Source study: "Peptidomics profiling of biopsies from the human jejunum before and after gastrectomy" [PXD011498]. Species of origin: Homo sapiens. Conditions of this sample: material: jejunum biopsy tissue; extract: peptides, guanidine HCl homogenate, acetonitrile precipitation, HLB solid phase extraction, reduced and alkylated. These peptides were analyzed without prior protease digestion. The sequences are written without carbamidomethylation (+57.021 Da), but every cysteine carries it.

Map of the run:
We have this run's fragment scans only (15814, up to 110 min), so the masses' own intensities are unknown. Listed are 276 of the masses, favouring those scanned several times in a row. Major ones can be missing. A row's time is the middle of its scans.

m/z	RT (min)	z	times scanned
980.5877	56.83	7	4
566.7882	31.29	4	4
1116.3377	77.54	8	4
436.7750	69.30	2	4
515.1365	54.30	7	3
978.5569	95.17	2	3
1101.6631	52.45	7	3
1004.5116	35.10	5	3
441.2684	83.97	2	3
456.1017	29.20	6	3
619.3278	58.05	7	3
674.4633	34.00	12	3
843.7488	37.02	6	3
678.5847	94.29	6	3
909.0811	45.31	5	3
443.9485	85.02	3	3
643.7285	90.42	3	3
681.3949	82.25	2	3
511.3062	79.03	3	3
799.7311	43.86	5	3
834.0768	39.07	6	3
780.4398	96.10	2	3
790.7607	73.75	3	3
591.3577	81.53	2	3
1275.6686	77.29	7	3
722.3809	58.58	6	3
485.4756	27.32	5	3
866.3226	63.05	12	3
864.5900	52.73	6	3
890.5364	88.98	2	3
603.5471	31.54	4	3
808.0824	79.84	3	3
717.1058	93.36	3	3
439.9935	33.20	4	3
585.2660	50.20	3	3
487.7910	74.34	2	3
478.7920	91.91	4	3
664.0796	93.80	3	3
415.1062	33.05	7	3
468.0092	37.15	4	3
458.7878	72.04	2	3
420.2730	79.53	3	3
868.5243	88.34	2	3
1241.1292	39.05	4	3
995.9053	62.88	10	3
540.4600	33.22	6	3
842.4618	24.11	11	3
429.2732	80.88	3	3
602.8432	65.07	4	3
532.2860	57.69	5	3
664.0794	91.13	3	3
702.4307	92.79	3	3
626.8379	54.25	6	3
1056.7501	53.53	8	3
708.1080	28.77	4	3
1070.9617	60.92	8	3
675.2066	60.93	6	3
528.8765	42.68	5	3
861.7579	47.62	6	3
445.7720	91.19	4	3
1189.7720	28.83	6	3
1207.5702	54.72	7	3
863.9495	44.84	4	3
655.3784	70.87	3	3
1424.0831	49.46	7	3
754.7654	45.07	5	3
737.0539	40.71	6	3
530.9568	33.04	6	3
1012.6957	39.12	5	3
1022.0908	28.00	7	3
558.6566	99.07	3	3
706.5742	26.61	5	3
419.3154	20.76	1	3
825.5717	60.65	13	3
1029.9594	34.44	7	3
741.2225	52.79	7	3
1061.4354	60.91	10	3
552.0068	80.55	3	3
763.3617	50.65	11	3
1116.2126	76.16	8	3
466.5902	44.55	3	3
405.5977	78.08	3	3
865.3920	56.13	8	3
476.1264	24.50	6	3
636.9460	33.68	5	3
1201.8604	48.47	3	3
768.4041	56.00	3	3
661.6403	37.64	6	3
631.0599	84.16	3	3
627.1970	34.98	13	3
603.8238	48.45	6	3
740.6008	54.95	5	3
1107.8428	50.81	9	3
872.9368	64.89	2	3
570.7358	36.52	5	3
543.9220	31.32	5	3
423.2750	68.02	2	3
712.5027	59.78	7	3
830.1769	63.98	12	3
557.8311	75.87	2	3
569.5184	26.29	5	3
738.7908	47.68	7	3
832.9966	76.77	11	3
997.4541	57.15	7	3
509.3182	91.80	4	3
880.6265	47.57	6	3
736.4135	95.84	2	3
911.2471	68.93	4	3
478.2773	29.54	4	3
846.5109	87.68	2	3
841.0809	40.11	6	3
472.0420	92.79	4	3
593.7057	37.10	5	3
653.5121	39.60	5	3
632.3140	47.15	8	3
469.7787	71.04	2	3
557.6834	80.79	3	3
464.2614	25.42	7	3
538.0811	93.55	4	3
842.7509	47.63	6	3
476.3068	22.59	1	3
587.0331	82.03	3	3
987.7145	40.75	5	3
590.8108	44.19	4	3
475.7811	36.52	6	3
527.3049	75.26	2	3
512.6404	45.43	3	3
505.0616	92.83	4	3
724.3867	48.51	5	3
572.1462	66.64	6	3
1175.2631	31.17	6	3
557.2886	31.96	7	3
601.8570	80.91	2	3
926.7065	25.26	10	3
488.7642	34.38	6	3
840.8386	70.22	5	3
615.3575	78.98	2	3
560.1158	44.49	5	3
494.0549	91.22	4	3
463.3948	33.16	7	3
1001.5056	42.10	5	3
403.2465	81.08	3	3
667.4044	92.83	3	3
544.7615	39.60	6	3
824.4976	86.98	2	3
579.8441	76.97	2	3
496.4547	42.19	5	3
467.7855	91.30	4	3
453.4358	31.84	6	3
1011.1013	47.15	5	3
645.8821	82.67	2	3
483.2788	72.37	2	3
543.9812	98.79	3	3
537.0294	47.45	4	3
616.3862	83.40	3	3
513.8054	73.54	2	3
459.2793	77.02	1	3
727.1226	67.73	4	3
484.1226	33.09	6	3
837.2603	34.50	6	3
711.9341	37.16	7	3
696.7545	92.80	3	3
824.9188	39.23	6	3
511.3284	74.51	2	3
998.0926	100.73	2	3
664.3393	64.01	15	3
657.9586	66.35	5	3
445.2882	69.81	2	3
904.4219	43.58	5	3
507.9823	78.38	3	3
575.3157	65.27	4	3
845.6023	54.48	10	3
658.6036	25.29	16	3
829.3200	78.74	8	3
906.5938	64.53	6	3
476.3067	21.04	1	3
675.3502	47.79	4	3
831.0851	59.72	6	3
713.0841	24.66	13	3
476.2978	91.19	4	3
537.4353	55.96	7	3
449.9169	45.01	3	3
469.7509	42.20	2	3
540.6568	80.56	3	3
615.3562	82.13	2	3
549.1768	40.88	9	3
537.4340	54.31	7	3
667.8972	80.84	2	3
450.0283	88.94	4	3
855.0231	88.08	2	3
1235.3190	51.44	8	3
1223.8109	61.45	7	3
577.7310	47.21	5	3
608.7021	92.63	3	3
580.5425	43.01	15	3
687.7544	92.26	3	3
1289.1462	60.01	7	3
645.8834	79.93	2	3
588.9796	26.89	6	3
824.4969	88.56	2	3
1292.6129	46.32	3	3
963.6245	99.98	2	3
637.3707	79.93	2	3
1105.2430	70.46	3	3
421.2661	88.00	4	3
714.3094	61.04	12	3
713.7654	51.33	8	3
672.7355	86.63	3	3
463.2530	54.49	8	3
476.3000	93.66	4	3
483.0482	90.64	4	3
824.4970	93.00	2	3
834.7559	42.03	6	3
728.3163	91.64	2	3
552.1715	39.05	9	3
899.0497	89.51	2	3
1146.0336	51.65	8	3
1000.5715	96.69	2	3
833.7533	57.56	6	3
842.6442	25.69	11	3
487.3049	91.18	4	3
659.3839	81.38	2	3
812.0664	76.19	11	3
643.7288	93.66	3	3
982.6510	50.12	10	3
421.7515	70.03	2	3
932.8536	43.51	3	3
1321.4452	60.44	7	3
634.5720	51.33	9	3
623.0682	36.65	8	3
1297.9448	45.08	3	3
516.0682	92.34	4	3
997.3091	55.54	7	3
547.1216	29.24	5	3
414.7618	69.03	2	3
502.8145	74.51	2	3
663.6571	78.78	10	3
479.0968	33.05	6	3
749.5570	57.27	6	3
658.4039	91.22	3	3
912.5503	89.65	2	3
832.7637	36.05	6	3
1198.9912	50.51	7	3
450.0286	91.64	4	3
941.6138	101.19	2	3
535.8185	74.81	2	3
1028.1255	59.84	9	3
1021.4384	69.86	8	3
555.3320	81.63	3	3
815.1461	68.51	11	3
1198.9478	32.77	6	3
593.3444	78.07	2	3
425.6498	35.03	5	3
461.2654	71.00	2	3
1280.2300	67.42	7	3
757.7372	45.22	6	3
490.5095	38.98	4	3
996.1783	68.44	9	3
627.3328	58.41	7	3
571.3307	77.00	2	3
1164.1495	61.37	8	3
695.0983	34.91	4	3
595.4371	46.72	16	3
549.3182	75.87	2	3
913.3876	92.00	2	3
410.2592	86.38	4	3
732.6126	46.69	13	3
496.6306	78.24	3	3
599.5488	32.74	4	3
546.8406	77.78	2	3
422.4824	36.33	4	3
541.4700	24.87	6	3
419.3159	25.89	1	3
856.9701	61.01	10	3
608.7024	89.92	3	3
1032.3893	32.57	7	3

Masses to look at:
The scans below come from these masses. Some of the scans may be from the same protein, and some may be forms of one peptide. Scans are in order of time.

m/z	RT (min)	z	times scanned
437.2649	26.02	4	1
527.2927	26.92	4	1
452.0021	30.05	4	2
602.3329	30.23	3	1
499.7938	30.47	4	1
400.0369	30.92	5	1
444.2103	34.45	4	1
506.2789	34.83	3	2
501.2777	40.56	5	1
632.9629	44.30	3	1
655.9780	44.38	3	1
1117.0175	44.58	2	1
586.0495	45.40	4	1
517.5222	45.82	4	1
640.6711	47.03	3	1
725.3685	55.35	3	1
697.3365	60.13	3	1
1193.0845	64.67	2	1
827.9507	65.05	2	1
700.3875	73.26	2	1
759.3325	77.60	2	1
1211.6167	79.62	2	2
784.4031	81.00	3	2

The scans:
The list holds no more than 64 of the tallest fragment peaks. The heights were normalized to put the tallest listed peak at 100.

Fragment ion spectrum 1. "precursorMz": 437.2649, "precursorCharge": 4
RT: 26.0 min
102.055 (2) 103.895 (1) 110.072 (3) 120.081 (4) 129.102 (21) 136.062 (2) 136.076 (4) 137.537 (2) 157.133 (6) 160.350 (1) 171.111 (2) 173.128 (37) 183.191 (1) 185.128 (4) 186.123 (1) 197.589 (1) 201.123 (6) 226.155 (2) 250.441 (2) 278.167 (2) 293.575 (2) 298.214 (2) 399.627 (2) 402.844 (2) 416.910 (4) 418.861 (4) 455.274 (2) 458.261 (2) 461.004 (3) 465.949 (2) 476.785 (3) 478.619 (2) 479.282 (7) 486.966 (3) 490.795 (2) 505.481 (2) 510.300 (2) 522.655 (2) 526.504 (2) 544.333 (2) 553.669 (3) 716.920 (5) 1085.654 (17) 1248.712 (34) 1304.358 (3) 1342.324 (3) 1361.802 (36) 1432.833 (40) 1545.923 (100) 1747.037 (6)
Fragment assignments:
mz,ion
479.282,y(8)^2
1085.654,y(9)
1248.712,y(10)
416.910,y(10)^3
1361.802,y(11)
1432.833,y(12)
716.920,y(12)^2
1545.923,y(13)
553.669,y(14)^3
201.123,b(2)
173.128,a(2)
157.133,int. LA-CO
185.128,int. LA
186.123,int. KG
298.214,int. LLA
102.055,imm E
136.076,imm Y
Call: SLLALYKGKKERPRS [very high]

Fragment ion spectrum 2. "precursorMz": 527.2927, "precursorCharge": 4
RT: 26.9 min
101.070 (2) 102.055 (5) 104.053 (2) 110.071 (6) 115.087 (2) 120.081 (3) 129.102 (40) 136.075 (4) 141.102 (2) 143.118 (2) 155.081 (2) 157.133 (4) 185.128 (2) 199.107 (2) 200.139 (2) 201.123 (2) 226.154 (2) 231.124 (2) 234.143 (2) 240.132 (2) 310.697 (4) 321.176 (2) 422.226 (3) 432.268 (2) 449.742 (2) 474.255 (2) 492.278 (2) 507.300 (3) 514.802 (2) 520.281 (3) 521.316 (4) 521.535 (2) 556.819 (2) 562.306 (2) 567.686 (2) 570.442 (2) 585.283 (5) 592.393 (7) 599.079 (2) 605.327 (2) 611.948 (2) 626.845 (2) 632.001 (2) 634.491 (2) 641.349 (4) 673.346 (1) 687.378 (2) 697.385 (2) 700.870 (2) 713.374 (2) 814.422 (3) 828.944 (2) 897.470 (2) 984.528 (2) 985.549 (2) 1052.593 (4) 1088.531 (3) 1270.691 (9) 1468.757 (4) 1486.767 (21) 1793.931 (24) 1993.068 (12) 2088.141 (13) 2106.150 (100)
Fragment assignments:
mz,ion
234.143,y(2)
321.176,y(3)
422.226,y(4)
585.283,y(5)
713.374,y(6)
814.422,y(7)
984.528,y(9)
556.819,y(10)^2
1270.691,y(12)
1486.767,y(14)
828.944,y(16)^2
1793.931,y(17)
897.470,y(17)^2
641.349,y(18)^3
1993.068,y(19)
185.128,b(2)
521.316,b(5)
310.697,b(6)^2
697.385,b(14)^2
129.102,y(1)-H2O
626.845,y(12)-H2O^2
1468.757,y(14)-H2O
432.268,b(4)-H2O
157.133,a(2)
2106.150,precursor
492.278,int. VTKY
102.055,imm E
110.071,imm H
136.075,imm Y
Call: LAKHAVSEGTKAVTKYTSSK [very high]

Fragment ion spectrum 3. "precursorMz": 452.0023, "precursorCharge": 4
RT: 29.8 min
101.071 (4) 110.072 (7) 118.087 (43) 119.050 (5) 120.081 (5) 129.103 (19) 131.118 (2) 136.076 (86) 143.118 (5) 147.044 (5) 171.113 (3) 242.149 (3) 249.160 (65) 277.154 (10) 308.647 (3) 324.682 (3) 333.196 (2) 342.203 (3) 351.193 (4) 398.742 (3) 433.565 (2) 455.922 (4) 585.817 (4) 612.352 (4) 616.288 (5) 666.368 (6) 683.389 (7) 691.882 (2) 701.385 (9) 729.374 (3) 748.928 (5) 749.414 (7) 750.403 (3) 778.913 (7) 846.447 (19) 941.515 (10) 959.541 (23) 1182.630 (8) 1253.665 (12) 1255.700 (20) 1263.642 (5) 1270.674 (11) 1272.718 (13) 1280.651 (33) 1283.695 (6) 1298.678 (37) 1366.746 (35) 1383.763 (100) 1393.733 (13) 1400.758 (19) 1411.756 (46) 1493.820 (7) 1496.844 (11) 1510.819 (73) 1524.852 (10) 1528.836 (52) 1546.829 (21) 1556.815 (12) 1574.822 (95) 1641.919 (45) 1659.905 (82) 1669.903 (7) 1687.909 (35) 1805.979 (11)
Fragment assignments:
mz,ion
118.087,y(1)
846.447,y(8)
1272.718,y(12)
1528.836,y(14)
1641.919,y(15)
277.154,b(2)
959.541,b(8)
1574.822,b(14)
1687.909,b(15)
1255.700,y(12)-NH3
1383.763,y(13)-NH3
691.882,y(13)-H2O^2
1510.819,y(14)-H2O
1182.630,b(11)-H2O
1556.815,b(14)-H2O
778.913,b(14)-H2O^2
1669.903,b(15)-H2O
249.160,a(2)
1546.829,a(14)
1659.905,a(15)
242.149,int. IQ
616.288,int. PSGRMS
101.071,imm Q
136.076,imm Y
Call: YIQQARKAPSGRMSIV [high]

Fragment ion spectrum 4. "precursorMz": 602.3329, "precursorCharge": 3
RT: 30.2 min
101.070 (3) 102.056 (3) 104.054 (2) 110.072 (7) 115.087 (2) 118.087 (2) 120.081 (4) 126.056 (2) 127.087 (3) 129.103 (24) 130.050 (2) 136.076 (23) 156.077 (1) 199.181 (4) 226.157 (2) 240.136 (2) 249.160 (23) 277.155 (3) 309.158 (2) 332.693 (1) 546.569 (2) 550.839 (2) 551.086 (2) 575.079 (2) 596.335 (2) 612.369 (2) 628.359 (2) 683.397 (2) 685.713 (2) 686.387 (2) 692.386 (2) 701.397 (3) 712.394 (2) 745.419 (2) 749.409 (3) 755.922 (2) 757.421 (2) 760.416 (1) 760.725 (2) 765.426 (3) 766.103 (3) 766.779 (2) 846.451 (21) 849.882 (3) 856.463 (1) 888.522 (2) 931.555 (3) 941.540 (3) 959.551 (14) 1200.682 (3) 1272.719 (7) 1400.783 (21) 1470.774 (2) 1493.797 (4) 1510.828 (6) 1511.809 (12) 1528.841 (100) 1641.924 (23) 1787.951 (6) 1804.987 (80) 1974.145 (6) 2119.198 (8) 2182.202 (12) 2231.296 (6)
The same neutral mass as scan 3, at another charge and at about the same time. The peaks in common include scan 3's b(2), b(8), y(1), y(8), y(12), y(14) and y(15).
Fragment assignments:
mz,ion
118.087,y(1)
749.409,y(7)
846.451,y(8)
1272.719,y(12)
1400.783,y(13)
1528.841,y(14)
1641.924,y(15)
277.155,b(2)
760.416,b(6)
888.522,b(7)
959.551,b(8)
628.359,y(12)-NH3^2
692.386,y(13)-NH3^2
1510.828,y(14)-H2O
1511.809,y(14)-NH3
755.922,y(14)-H2O^2
941.540,b(8)-H2O
1470.774,b(13)-NH3
249.160,a(2)
931.555,a(8)
596.335,precursor-H2O^3
1804.987,precursor
101.070,imm Q
104.054,imm M
136.076,imm Y
Call: YIQQARKAPSGRMSIV [very high]

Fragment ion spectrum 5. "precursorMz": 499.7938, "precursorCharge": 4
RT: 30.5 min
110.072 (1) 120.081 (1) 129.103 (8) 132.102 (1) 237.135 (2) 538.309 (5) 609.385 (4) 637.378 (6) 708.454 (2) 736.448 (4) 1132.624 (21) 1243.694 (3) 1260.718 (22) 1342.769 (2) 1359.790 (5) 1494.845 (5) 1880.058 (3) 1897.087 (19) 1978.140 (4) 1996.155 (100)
Fragment assignments:
mz,ion
1132.624,y(10)
1260.718,y(11)
1359.790,y(12)
1897.087,y(17)
538.309,b(5)
637.378,b(6)
736.448,b(7)
1243.694,y(11)-NH3
1342.769,y(12)-NH3
1880.058,y(17)-NH3
609.385,a(6)
708.454,a(7)
1996.155,precursor
120.081,imm F
Call: VPRGQVVKGSVFLRNPSR [high]

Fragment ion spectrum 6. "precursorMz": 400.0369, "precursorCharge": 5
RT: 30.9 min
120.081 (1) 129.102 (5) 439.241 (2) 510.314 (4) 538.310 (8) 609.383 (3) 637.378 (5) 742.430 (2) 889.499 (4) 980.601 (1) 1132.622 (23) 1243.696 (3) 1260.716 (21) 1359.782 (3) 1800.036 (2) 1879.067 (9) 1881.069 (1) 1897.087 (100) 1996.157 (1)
The same neutral mass as scan 5, in a different charge state and at about the same time. The peaks in common include that scan's b(5), b(6), y(10), y(11), y(12) and y(17).
Fragment assignments:
mz,ion
742.430,y(6)
889.499,y(7)
1132.622,y(10)
1260.716,y(11)
1359.782,y(12)
1800.036,y(16)
1897.087,y(17)
538.310,b(5)
637.378,b(6)
1243.696,y(11)-NH3
1879.067,y(17)-H2O
510.314,a(5)
609.383,a(6)
1996.157,precursor
439.241,int. PRGQ
120.081,imm F
Call: VPRGQVVKGSVFLRNPSR [high]

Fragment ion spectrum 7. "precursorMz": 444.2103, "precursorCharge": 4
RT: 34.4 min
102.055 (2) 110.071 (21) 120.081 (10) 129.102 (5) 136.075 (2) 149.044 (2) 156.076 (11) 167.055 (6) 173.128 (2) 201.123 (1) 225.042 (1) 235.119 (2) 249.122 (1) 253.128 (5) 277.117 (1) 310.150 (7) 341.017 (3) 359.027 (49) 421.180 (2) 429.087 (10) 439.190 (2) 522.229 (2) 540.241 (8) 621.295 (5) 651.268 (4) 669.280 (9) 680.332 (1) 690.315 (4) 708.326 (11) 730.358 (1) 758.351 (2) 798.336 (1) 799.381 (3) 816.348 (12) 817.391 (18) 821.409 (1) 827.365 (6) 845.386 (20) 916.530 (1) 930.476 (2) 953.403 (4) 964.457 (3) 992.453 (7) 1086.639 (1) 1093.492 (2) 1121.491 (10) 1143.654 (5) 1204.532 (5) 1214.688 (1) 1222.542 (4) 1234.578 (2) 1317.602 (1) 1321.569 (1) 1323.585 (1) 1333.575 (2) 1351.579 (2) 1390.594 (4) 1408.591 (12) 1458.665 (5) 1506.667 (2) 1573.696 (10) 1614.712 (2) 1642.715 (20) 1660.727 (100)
Fragment assignments:
mz,ion
156.076,y(1)
253.128,y(2)
310.150,y(3)
439.190,y(4)
540.241,y(5)
669.280,y(6)
816.348,y(7)
953.403,y(8)
1458.665,y(12)
1573.696,y(13)
1660.727,y(14)
201.123,b(2)
821.409,b(7)
1234.578,b(10)
235.119,y(2)-H2O
421.180,y(4)-H2O
522.229,y(5)-H2O
651.268,y(6)-H2O
798.336,y(7)-H2O
1121.491,y(10)-H2O
1642.715,y(14)-H2O
173.128,a(2)
249.122,int. FE-CO
277.117,int. FE
102.055,imm E
110.071,imm H
120.081,imm F
136.075,imm Y
Call: LSDRYVSHFETEGPH [very high]

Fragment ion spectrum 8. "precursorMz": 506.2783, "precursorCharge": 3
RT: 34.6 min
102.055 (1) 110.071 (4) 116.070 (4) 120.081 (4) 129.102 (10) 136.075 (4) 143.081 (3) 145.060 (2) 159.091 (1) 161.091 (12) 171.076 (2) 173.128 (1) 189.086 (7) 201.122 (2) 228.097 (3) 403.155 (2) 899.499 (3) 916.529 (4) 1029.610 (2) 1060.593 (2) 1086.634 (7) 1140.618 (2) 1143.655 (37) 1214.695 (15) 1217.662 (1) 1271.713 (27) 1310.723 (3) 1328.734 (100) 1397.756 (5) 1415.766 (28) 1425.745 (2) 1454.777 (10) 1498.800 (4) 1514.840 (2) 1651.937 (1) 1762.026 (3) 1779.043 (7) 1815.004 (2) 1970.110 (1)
Fragment assignments:
mz,ion
916.529,y(9)
1029.610,y(10)
1086.634,y(11)
1143.655,y(12)
1214.695,y(13)
1271.713,y(14)
1328.734,y(15)
1415.766,y(16)
189.086,b(2)
899.499,y(9)-NH3
1310.723,y(15)-H2O
1397.756,y(16)-H2O
171.076,b(2)-H2O
228.097,b(3)-H2O
161.091,a(2)
145.060,int. SG
173.128,int. SL-CO
201.122,int. SL
Call: TSGGAGGLGSLRASRLG [very high]

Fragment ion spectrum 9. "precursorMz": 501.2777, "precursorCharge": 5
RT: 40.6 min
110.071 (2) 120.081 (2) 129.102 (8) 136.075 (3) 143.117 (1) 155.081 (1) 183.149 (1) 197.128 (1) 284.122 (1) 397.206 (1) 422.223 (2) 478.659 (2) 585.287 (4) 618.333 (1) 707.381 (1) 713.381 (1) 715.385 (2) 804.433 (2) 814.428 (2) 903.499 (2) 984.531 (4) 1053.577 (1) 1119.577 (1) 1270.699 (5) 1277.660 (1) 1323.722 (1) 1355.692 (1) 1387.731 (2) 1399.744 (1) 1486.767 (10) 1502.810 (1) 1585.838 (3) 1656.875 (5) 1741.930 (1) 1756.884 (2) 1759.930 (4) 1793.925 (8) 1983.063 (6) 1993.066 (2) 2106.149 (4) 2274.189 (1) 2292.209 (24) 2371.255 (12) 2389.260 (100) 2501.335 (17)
Relative to scan 2, this peptide measures about 396.21 Da heavier. The peaks in common include scan 2's y(5), y(6), y(7), y(9), y(12), y(14), y(17) and y(19).
Fragment assignments:
mz,ion
422.223,y(4)
585.287,y(5)
713.381,y(6)
814.428,y(7)
984.531,y(9)
1270.699,y(12)
1399.744,y(13)
1486.767,y(14)
1585.838,y(15)
1656.875,y(16)
1793.925,y(17)
1993.066,y(19)
2106.149,y(20)
1053.577,y(20)^2
2292.209,y(22)
2389.260,y(23)
478.659,y(23)^5
397.206,b(4)
129.102,y(1)-H2O
2274.189,y(22)-H2O
2371.255,y(23)-H2O
183.149,a(2)
155.081,int. PG
284.122,int. PGE
110.071,imm H
136.075,imm Y
Call: LPGELAKHAVSEGTKAVTKYTSSK [very high]

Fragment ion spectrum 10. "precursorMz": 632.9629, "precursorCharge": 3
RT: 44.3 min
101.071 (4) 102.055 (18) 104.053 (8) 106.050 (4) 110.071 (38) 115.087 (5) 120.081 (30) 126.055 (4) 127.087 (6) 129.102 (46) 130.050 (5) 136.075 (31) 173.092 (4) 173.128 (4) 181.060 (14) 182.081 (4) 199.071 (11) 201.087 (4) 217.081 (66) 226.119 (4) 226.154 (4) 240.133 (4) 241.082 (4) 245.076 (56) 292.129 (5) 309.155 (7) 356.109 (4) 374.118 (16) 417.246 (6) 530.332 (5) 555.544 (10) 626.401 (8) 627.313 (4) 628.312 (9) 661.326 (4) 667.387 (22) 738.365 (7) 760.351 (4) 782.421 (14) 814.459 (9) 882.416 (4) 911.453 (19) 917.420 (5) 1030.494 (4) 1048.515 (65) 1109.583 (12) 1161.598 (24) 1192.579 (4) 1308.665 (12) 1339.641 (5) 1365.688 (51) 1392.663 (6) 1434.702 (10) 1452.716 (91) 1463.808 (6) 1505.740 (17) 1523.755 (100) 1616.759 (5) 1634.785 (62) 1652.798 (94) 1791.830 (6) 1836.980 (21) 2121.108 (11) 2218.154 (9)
Fragment assignments:
mz,ion
417.246,y(3)
530.332,y(4)
667.387,y(5)
782.421,y(6)
911.453,y(7)
1048.515,y(8)
1161.598,y(9)
1308.665,y(10)
1365.688,y(11)
1452.716,y(12)
1523.755,y(13)
1652.798,y(14)
245.076,b(2)
374.118,b(3)
1030.494,y(8)-H2O
1434.702,y(12)-H2O
1505.740,y(13)-H2O
1634.785,y(14)-H2O
882.416,y(15)-H2O^2
356.109,b(3)-H2O
217.081,a(2)
173.092,int. EA-CO
201.087,int. EA
292.129,int. SGF
102.055,imm E
110.071,imm H
120.081,imm F
Call: DEEASGFIHEDHLREL [very high]

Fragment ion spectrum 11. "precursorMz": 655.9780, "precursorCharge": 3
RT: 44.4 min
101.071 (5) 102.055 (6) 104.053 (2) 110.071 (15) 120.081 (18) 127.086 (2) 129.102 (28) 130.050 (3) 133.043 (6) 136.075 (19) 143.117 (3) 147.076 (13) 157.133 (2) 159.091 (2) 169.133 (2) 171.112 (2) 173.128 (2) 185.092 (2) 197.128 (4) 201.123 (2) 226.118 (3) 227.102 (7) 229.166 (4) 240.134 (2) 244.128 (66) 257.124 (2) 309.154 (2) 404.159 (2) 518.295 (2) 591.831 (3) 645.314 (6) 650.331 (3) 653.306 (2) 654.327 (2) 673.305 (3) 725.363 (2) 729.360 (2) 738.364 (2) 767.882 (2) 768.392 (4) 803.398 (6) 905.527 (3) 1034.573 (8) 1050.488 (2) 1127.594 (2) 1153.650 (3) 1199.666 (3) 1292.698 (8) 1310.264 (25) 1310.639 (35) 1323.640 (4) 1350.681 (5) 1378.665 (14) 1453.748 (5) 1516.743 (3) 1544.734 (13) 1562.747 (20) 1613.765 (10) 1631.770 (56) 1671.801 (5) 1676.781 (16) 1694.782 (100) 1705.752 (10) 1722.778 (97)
Fragment assignments:
mz,ion
147.076,y(1)
244.128,y(2)
404.159,y(3)
673.305,b(5)
1378.665,b(11)
738.364,b(12)^2
1562.747,b(13)
1722.778,b(14)
130.050,y(1)-NH3
226.118,y(2)-H2O
227.102,y(2)-NH3
645.314,b(10)-H2O^2
729.360,b(12)-H2O^2
1544.734,b(13)-H2O
1705.752,b(14)-NH3
101.071,a(1)
1694.782,a(14)
120.081,imm F
133.043,imm C(cam)
Call: QRDCIPFFRSAPSCPQ [high]

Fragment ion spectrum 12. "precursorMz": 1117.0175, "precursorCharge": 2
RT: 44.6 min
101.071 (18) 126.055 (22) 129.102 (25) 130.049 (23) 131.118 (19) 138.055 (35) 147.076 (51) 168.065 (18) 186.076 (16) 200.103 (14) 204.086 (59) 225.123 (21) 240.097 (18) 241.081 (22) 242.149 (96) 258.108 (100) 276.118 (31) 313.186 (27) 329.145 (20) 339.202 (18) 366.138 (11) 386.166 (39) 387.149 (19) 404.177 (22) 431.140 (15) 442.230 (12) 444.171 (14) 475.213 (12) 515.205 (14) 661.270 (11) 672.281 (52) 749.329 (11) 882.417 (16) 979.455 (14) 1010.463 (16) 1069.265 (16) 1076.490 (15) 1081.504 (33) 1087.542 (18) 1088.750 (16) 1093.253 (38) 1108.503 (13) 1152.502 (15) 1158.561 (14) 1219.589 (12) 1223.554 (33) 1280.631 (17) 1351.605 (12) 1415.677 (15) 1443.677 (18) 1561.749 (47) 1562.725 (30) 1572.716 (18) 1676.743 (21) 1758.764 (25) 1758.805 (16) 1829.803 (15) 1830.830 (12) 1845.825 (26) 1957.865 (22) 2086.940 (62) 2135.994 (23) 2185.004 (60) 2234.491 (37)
Fragment assignments:
mz,ion
147.076,y(1)
276.118,y(2)
404.177,y(3)
475.213,y(4)
661.270,y(6)
1152.502,y(10)
1223.554,y(11)
1351.605,y(12)
1561.749,y(14)
1676.743,y(15)
242.149,b(2)
313.186,b(3)
442.230,b(4)
672.281,b(6)
882.417,b(8)
1010.463,b(9)
1081.504,b(10)
1280.631,b(12)
1758.805,b(16)
979.455,b(18)^2
2086.940,b(19)
130.049,y(1)-NH3
258.108,y(2)-H2O
386.166,y(3)-H2O
387.149,y(3)-NH3
225.123,b(2)-NH3
1108.503,precursor-NH3^2
200.103,int. QA
329.145,int. QAE
339.202,int. PLQ
431.140,int. AEDD
444.171,int. QAED
101.071,imm Q
Call: LQAEDDPLQAKAYEADAQEQ [very high]

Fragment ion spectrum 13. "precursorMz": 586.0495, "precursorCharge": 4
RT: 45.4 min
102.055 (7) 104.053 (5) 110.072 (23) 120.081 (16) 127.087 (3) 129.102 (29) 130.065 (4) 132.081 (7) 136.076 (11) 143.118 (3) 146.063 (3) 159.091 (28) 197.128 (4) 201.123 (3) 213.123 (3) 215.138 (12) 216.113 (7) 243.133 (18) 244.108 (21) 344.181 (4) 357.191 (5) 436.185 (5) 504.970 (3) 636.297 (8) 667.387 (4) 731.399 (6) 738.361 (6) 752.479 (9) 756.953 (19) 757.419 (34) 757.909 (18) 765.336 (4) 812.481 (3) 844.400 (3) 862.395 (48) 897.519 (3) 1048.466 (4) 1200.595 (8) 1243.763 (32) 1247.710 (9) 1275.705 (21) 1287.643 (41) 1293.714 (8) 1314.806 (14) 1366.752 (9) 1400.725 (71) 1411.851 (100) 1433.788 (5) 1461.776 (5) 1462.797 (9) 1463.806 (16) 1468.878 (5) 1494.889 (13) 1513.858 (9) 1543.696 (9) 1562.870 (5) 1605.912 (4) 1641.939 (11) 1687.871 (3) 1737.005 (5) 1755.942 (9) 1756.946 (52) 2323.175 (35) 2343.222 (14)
Fragment assignments:
mz,ion
436.185,y(3)
636.297,y(5)
765.336,y(6)
862.395,y(7)
1048.466,y(8)
1543.696,y(12)
1293.714,b(10)
129.102,y(1)-H2O
667.387,b(5)-H2O
1275.705,b(10)-H2O
1461.776,b(11)-H2O
731.399,b(11)-H2O^2
1687.871,b(13)-H2O
102.055,a(1)
104.053,imm M
110.072,imm H
159.091,imm W
Call: EWKKLIMVQHWPETVCEK [high]

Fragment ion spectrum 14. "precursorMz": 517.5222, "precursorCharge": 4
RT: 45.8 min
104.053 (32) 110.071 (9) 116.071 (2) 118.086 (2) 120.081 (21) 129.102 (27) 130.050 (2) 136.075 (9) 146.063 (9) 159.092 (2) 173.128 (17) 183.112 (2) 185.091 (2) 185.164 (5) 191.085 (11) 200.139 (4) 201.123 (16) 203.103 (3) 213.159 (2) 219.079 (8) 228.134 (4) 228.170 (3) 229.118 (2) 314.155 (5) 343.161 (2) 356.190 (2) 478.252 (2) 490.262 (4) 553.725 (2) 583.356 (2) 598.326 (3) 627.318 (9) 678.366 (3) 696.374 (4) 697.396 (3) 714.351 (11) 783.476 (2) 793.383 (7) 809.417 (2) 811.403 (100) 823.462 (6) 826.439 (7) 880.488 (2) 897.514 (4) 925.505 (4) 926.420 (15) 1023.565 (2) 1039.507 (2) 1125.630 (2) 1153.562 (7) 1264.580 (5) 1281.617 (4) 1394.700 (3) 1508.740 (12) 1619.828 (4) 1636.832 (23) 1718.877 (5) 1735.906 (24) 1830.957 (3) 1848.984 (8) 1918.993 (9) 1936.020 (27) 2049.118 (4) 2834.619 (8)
Fragment assignments:
mz,ion
490.262,y(4)
627.318,y(5)
714.351,y(6)
811.403,y(7)
926.420,y(8)
1039.507,y(9)
1153.562,y(10)
1281.617,y(11)
1394.700,y(12)
1508.740,y(13)
1636.832,y(14)
1735.906,y(15)
1848.984,y(16)
1936.020,y(17)
219.079,b(2)
1264.580,y(11)-NH3
1718.877,y(15)-NH3
1918.993,y(17)-NH3
314.155,b(3)-H2O
191.085,a(2)
173.128,int. SI-CO
183.112,int. SI-H2O
185.091,int. PS
185.164,int. IV-CO
200.139,int. NL-CO
201.123,int. SI
213.159,int. IV
228.134,int. NL
228.170,int. VK
229.118,int. LD
343.161,int. NLD
356.190,int. NLQ
478.252,int. PSHR
678.366,int. PSHRIS
104.053,imm M
110.071,imm H
Call: MSIVKNLQNLDPSHRISD [very high]

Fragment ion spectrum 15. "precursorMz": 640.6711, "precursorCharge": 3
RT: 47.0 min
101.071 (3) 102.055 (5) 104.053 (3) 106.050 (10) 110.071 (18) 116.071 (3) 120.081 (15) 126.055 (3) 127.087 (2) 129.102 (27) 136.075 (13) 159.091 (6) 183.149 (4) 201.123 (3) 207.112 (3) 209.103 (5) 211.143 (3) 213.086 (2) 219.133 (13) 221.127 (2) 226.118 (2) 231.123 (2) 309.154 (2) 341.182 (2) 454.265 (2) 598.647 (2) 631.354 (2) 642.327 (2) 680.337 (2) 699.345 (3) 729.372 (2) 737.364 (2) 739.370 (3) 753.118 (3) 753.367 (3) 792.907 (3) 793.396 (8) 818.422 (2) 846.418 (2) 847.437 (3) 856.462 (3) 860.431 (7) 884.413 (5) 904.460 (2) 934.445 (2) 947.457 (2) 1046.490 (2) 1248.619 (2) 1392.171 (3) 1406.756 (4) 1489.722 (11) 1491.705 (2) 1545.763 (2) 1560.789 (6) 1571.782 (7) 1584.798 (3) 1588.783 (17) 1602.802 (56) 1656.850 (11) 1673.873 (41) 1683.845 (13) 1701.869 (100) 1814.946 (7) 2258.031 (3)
Fragment assignments:
mz,ion
106.050,y(1)
219.133,y(2)
211.143,b(2)
454.265,b(4)
699.345,b(6)
846.418,b(7)
947.457,b(8)
1545.763,b(13)
1602.802,b(14)
1701.869,b(15)
1814.946,b(16)
201.123,y(2)-H2O
1584.798,b(14)-H2O
792.907,b(14)-H2O^2
793.396,b(14)-NH3^2
1683.845,b(15)-H2O
183.149,a(2)
818.422,a(7)
1673.873,a(15)
213.086,int. PD
341.182,int. PDK
104.053,imm M
120.081,imm F
Call: LPDKNMFTINRNTGVIS [very high]

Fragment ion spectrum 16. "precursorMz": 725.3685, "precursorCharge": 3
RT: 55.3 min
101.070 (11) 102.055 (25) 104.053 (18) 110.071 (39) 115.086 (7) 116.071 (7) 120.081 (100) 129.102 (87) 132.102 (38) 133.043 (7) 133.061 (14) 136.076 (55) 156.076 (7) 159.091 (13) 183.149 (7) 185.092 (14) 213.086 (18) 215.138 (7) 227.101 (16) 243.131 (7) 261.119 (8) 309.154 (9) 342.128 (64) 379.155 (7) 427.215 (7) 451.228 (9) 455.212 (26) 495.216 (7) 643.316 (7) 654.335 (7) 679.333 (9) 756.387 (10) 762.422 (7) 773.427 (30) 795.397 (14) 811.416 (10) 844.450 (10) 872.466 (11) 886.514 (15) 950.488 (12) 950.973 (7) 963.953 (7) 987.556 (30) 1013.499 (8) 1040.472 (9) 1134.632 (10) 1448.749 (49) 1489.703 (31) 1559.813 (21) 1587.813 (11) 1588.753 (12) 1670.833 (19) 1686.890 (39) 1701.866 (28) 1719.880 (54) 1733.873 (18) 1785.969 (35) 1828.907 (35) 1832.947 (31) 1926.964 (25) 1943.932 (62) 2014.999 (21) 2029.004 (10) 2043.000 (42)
Fragment assignments:
mz,ion
132.102,y(1)
773.427,y(7)
886.514,y(8)
987.556,y(9)
1134.632,y(10)
1719.880,y(15)
1832.947,y(16)
213.086,b(2)
342.128,b(3)
455.212,b(4)
795.397,b(7)
1040.472,b(9)
1943.932,b(17)
2043.000,b(18)
1701.866,y(15)-H2O
963.953,b(17)-NH3^2
1013.499,b(18)-NH3^2
185.092,a(2)
2014.999,a(18)
215.138,int. TI
227.101,int. PE
102.055,imm E
104.053,imm M
120.081,imm F
Call: DPELPDKNMFTINRNTGVI [very high]

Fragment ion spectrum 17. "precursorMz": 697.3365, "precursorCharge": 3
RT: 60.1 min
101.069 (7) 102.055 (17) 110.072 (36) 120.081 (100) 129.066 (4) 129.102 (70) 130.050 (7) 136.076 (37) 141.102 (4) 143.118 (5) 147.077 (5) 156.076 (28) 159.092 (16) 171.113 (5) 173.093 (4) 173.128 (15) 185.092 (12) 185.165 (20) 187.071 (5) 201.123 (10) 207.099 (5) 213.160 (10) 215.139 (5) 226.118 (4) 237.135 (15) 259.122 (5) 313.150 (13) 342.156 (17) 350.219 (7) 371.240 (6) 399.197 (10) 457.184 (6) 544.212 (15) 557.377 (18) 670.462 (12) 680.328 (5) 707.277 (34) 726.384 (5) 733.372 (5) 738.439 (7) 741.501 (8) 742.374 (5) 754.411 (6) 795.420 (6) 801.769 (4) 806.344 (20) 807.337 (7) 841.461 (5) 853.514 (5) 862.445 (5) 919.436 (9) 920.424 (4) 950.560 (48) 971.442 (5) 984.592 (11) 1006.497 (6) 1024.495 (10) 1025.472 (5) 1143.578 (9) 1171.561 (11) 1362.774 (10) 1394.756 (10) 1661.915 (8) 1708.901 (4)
Fragment assignments:
mz,ion
156.076,y(1)
342.156,y(2)
457.184,y(3)
544.212,y(4)
707.277,y(5)
806.344,y(6)
919.436,y(7)
201.123,b(2)
733.372,b(7)
1024.495,b(10)
1171.561,b(11)
173.128,a(2)
185.165,int. LV-CO
213.160,int. LV
110.072,imm H
120.081,imm F
136.076,imm Y
159.092,imm W
Call: SIKTDSTFSGFLVYSDWH [very high]

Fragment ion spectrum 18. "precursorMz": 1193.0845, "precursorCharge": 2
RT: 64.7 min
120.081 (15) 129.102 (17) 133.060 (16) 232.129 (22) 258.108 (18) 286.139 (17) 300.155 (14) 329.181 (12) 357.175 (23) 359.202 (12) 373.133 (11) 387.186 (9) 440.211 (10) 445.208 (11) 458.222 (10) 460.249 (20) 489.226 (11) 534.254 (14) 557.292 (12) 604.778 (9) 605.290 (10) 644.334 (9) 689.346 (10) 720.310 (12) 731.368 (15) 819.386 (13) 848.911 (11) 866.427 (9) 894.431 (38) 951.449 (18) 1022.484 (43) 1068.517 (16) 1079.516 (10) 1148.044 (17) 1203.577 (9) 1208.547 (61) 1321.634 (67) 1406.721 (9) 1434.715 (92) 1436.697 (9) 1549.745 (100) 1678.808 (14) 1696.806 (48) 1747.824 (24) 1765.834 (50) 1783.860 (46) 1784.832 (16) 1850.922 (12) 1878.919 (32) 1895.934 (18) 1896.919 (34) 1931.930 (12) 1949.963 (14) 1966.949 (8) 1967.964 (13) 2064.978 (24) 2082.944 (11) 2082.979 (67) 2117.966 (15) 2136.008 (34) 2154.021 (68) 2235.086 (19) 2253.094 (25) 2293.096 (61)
Fragment assignments:
mz,ion
133.060,y(1)
232.129,y(2)
489.226,y(5)
689.346,y(7)
359.202,b(3)
460.249,b(4)
644.334,b(6)
731.368,b(7)
894.431,b(8)
951.449,b(9)
1022.484,b(10)
1079.516,b(11)
1208.547,b(12)
604.778,b(12)^2
1321.634,b(13)
1434.715,b(14)
1549.745,b(15)
1696.806,b(16)
848.911,b(16)^2
1783.860,b(17)
1896.919,b(18)
1967.964,b(19)
2082.979,b(20)
2154.021,b(21)
2253.094,b(22)
286.139,y(3)-NH3
819.386,y(8)-NH3
1678.808,b(16)-H2O
1765.834,b(17)-H2O
1878.919,b(18)-H2O
1949.963,b(19)-H2O
2064.978,b(20)-H2O
2136.008,b(21)-H2O
1068.517,b(21)-H2O^2
2235.086,b(22)-H2O
1406.721,a(14)
258.108,int. AGE
300.155,int. GEL
357.175,int. ADAV
387.186,int. SLAD
120.081,imm F
Call: TTRTPSSYGAGELLDFSLADAVN [very high]

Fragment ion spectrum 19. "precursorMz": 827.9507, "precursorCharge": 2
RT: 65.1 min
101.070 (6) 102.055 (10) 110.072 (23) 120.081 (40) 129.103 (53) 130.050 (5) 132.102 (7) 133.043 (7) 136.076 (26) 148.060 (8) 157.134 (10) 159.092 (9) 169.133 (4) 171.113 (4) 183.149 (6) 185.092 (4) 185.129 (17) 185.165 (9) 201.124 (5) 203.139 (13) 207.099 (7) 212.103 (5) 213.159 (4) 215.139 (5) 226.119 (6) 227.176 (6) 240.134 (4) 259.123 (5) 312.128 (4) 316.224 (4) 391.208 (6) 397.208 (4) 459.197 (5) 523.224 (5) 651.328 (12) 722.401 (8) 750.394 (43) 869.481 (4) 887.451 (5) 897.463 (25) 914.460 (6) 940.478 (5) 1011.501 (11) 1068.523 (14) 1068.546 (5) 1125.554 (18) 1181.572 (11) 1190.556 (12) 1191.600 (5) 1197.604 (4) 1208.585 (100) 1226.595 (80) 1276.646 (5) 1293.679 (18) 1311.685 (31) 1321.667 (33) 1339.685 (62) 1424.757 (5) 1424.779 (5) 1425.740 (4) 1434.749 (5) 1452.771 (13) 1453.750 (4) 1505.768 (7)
Fragment assignments:
mz,ion
132.102,y(1)
203.139,y(2)
316.224,y(3)
391.208,b(3)
651.328,b(5)
750.394,b(6)
897.463,b(7)
1011.501,b(8)
1068.523,b(9)
1125.554,b(10)
1226.595,b(11)
1339.685,b(12)
1452.771,b(13)
185.129,y(2)-H2O
1208.585,b(11)-H2O
1321.667,b(12)-H2O
1434.749,b(13)-H2O
1505.768,b(14)-H2O
722.401,a(6)
1311.685,a(12)
1424.779,a(13)
185.092,int. SP
215.139,int. TI
227.176,int. IL
120.081,imm F
136.076,imm Y
Call: RFSPYVFNGGTILAI [very high]

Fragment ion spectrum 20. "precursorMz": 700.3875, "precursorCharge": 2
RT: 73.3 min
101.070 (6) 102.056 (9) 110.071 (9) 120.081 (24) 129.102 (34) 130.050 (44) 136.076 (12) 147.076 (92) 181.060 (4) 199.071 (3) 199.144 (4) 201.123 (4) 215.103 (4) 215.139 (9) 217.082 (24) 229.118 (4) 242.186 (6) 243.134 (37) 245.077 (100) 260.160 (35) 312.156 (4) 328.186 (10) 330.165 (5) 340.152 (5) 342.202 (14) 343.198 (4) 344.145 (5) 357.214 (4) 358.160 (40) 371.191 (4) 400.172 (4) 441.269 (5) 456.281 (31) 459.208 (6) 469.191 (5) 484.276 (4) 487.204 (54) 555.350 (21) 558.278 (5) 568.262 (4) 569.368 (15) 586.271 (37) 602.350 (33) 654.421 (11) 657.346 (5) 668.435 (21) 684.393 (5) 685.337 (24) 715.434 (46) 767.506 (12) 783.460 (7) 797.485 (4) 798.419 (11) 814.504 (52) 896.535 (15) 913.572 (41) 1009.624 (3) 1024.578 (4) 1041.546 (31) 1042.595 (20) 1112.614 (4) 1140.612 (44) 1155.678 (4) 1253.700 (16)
Fragment assignments:
mz,ion
147.076,y(1)
260.160,y(2)
602.350,y(5)
715.434,y(6)
814.504,y(7)
913.572,y(8)
245.077,b(2)
358.160,b(3)
487.204,b(4)
586.271,b(5)
685.337,b(6)
798.419,b(7)
1041.546,b(9)
1140.612,b(10)
1253.700,b(11)
130.050,y(1)-NH3
243.134,y(2)-NH3
342.202,y(3)-NH3
896.535,y(8)-NH3
340.152,b(3)-H2O
469.191,b(4)-H2O
568.262,b(5)-H2O
217.082,a(2)
330.165,a(3)
459.208,a(4)
558.278,a(5)
657.346,a(6)
1112.614,a(10)
199.144,int. VV
201.123,int. EV-CO
215.103,int. DV
229.118,int. EV
242.186,int. LK
328.186,int. EVV
343.198,int. KDV
357.214,int. LKD
441.269,int. LEVV
456.281,int. VLKD
101.070,imm Q
102.056,imm E
Call: DELEVVLKDVLQ [very high]

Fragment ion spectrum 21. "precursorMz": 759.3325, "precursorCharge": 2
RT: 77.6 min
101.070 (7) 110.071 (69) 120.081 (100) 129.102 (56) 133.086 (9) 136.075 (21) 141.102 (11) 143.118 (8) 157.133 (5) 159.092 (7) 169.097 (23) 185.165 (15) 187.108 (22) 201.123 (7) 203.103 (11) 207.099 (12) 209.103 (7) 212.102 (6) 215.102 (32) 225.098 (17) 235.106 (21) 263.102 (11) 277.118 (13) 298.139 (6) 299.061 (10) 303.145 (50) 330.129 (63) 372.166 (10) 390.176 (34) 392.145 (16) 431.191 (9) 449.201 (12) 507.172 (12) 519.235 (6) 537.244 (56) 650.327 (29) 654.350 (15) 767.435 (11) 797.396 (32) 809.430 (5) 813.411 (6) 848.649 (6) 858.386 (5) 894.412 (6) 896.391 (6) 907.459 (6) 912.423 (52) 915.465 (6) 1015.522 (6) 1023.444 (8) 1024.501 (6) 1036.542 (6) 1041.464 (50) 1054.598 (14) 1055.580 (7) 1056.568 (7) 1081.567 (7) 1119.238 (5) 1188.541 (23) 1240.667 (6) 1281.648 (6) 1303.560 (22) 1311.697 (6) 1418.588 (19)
Fragment assignments:
mz,ion
303.145,y(2)
390.176,y(3)
537.244,y(4)
650.327,y(5)
797.396,y(6)
912.423,y(7)
1041.464,y(8)
1188.541,y(9)
1303.560,y(10)
1418.588,y(11)
215.102,b(2)
330.129,b(3)
372.166,y(3)-H2O
519.235,y(4)-H2O
894.412,y(7)-H2O
187.108,a(2)
225.098,int. SH
235.106,int. FS
263.102,int. DF
277.118,int. FE
392.145,int. DFE
507.172,int. DDFE
110.071,imm H
120.081,imm F
Call: VDDFEDFIFSHF [very high]

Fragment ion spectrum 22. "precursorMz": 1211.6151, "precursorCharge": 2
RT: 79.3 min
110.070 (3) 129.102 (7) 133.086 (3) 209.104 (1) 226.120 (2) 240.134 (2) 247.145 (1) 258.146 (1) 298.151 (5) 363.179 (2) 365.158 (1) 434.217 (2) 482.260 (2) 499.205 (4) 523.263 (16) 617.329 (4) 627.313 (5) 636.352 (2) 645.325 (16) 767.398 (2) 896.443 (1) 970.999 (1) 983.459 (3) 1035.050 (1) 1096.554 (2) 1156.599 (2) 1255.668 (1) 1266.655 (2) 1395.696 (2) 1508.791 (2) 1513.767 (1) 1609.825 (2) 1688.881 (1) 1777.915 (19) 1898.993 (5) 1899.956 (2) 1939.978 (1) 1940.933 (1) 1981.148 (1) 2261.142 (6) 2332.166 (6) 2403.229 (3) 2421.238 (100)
Fragment assignments:
mz,ion
298.151,y(3)
523.263,y(5)
636.352,y(6)
767.398,y(7)
896.443,y(8)
983.459,y(9)
1096.554,y(10)
1266.655,y(12)
1395.696,y(13)
1508.791,y(14)
1609.825,y(15)
1777.915,y(17)
970.999,y(18)^2
1035.050,y(19)^2
482.260,b(4)
645.325,b(5)
1156.599,b(10)
1899.956,b(17)
627.313,b(5)-H2O
617.329,a(5)
363.179,int. PQH
434.217,int. PQHA
110.070,imm H
Call: (-17.03)-QLEKYPATLEGLLSEMLPQHAA [very high]

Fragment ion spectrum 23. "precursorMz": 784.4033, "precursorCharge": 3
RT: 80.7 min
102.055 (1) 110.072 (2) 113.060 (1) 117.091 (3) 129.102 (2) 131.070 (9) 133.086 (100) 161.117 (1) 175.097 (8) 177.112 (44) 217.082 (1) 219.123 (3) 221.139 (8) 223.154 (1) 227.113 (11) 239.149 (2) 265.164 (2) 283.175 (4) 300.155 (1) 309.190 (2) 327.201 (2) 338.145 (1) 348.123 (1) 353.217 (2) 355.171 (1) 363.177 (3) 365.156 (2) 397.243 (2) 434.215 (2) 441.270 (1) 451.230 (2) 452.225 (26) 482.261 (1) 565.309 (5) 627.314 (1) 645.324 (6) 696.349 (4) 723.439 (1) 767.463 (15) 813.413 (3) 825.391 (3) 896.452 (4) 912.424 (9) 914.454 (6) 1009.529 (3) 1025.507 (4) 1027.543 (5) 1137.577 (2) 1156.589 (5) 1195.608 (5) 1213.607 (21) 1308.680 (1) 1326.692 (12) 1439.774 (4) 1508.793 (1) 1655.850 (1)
Compared with scan 22, the neutral mass is about 71.03 Da lighter. The peaks in common include that scan's b(4), b(5) and b(10). Shifted by that mass: that scan's y(5) to 452.225 (y(4) here), y(9) to 912.424 (y(8) here), y(10) to 1025.507 (y(9) here), y(12) to 1195.608 (y(11) here).
Fragment assignments:
mz,ion
227.113,y(2)
355.171,y(3)
452.225,y(4)
565.309,y(5)
696.349,y(6)
825.391,y(7)
912.424,y(8)
1025.507,y(9)
1195.608,y(11)
482.261,b(4)
645.324,b(5)
813.413,b(7)
914.454,b(8)
1027.543,b(9)
1156.589,b(10)
1213.607,b(11)
1326.692,b(12)
1439.774,b(13)
1655.850,b(15)
338.145,y(3)-NH3
434.215,y(4)-H2O
627.314,b(5)-H2O
363.177,b(6)-NH3^2
896.452,b(8)-H2O
1009.529,b(9)-H2O
1308.680,b(12)-H2O
1508.793,b(14)-H2O
300.155,int. LEG
348.123,int. SEM
102.055,imm E
110.072,imm H
Call: (-17.03)-QLEKYPATLEGLLSEMLPQHA [very high]

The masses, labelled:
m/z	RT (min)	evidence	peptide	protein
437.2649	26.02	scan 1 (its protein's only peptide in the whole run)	SLLALYKGKKERPRS	RPS23 (rests on one peptide)
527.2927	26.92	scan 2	LAKHAVSEGTKAVTKYTSSK	H2BC26 (or a close relative)
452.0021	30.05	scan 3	YIQQARKAPSGRMSIV	CCK
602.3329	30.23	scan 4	YIQQARKAPSGRMSIV	CCK
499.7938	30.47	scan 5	VPRGQVVKGSVFLRNPSR	C4A (or a close relative)
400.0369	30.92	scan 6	VPRGQVVKGSVFLRNPSR	C4A (or a close relative)
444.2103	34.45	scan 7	LSDRYVSHFETEGPH	C4A (or a close relative)
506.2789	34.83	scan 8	TSGGAGGLGSLRASRLG	DES
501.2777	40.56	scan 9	LPGELAKHAVSEGTKAVTKYTSSK	H2BC26 (or a close relative)
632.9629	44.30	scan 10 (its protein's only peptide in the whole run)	DEEASGFIHEDHLREL	MYL9 (rests on one peptide)
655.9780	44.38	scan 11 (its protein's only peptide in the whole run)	QRDCIPFFRSAPSCPQ	EPX (rests on one peptide)
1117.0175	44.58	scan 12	LQAEDDPLQAKAYEADAQEQ	DEFA6
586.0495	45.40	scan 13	EWKKLIMVQHWPETVCEK	RNASET2
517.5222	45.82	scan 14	MSIVKNLQNLDPSHRISD	CCK
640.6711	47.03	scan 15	LPDKNMFTINRNTGVIS	CDH1
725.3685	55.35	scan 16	DPELPDKNMFTINRNTGVI	CDH1
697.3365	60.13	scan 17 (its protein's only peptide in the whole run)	SIKTDSTFSGFLVYSDWH	C1QTNF5 (rests on one peptide)
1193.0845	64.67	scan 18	TTRTPSSYGAGELLDFSLADAVN	DES
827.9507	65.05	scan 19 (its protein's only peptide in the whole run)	RFSPYVFNGGTILAI	PSMB1 (rests on one peptide)
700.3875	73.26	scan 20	DELEVVLKDVLQ	MME
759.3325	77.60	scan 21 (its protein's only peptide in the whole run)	VDDFEDFIFSHF	PBXIP1 (rests on one peptide)
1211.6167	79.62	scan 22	(-17.03)-QLEKYPATLEGLLSEMLPQHAA	MLN
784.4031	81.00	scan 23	(-17.03)-QLEKYPATLEGLLSEMLPQHA	MLN

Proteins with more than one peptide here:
- Scans 2 and 9: 2 peptides of Histone H2B type 3-B (H2BC26, Q8N257). These scans cover residues 103-126 of its 126 residues. Each could also come from a close relative.
- Scans 3, 4 and 14: 2 peptides of Cholecystokinin (CCK, P06307). These scans cover residues 65-94 of its 115 residues.
- Scans 5, 6 and 7: 2 peptides of Complement C4-A (C4A, P0C0L4). These scans cover residues 46-63 and 1507-1521 of its 1744 residues. Each could also come from a close relative.
- Scans 8 and 18: 2 peptides of Desmin (DES, P17661). These scans cover residues 59-98 of its 470 residues.
- Scans 15 and 16: 2 peptides of Cadherin-1 (CDH1, P12830). These scans cover residues 308-327 of its 882 residues.
- Scans 22 and 23: 2 peptides of Promotilin (MLN, P12872). These scans cover residues 93-114 of its 115 residues.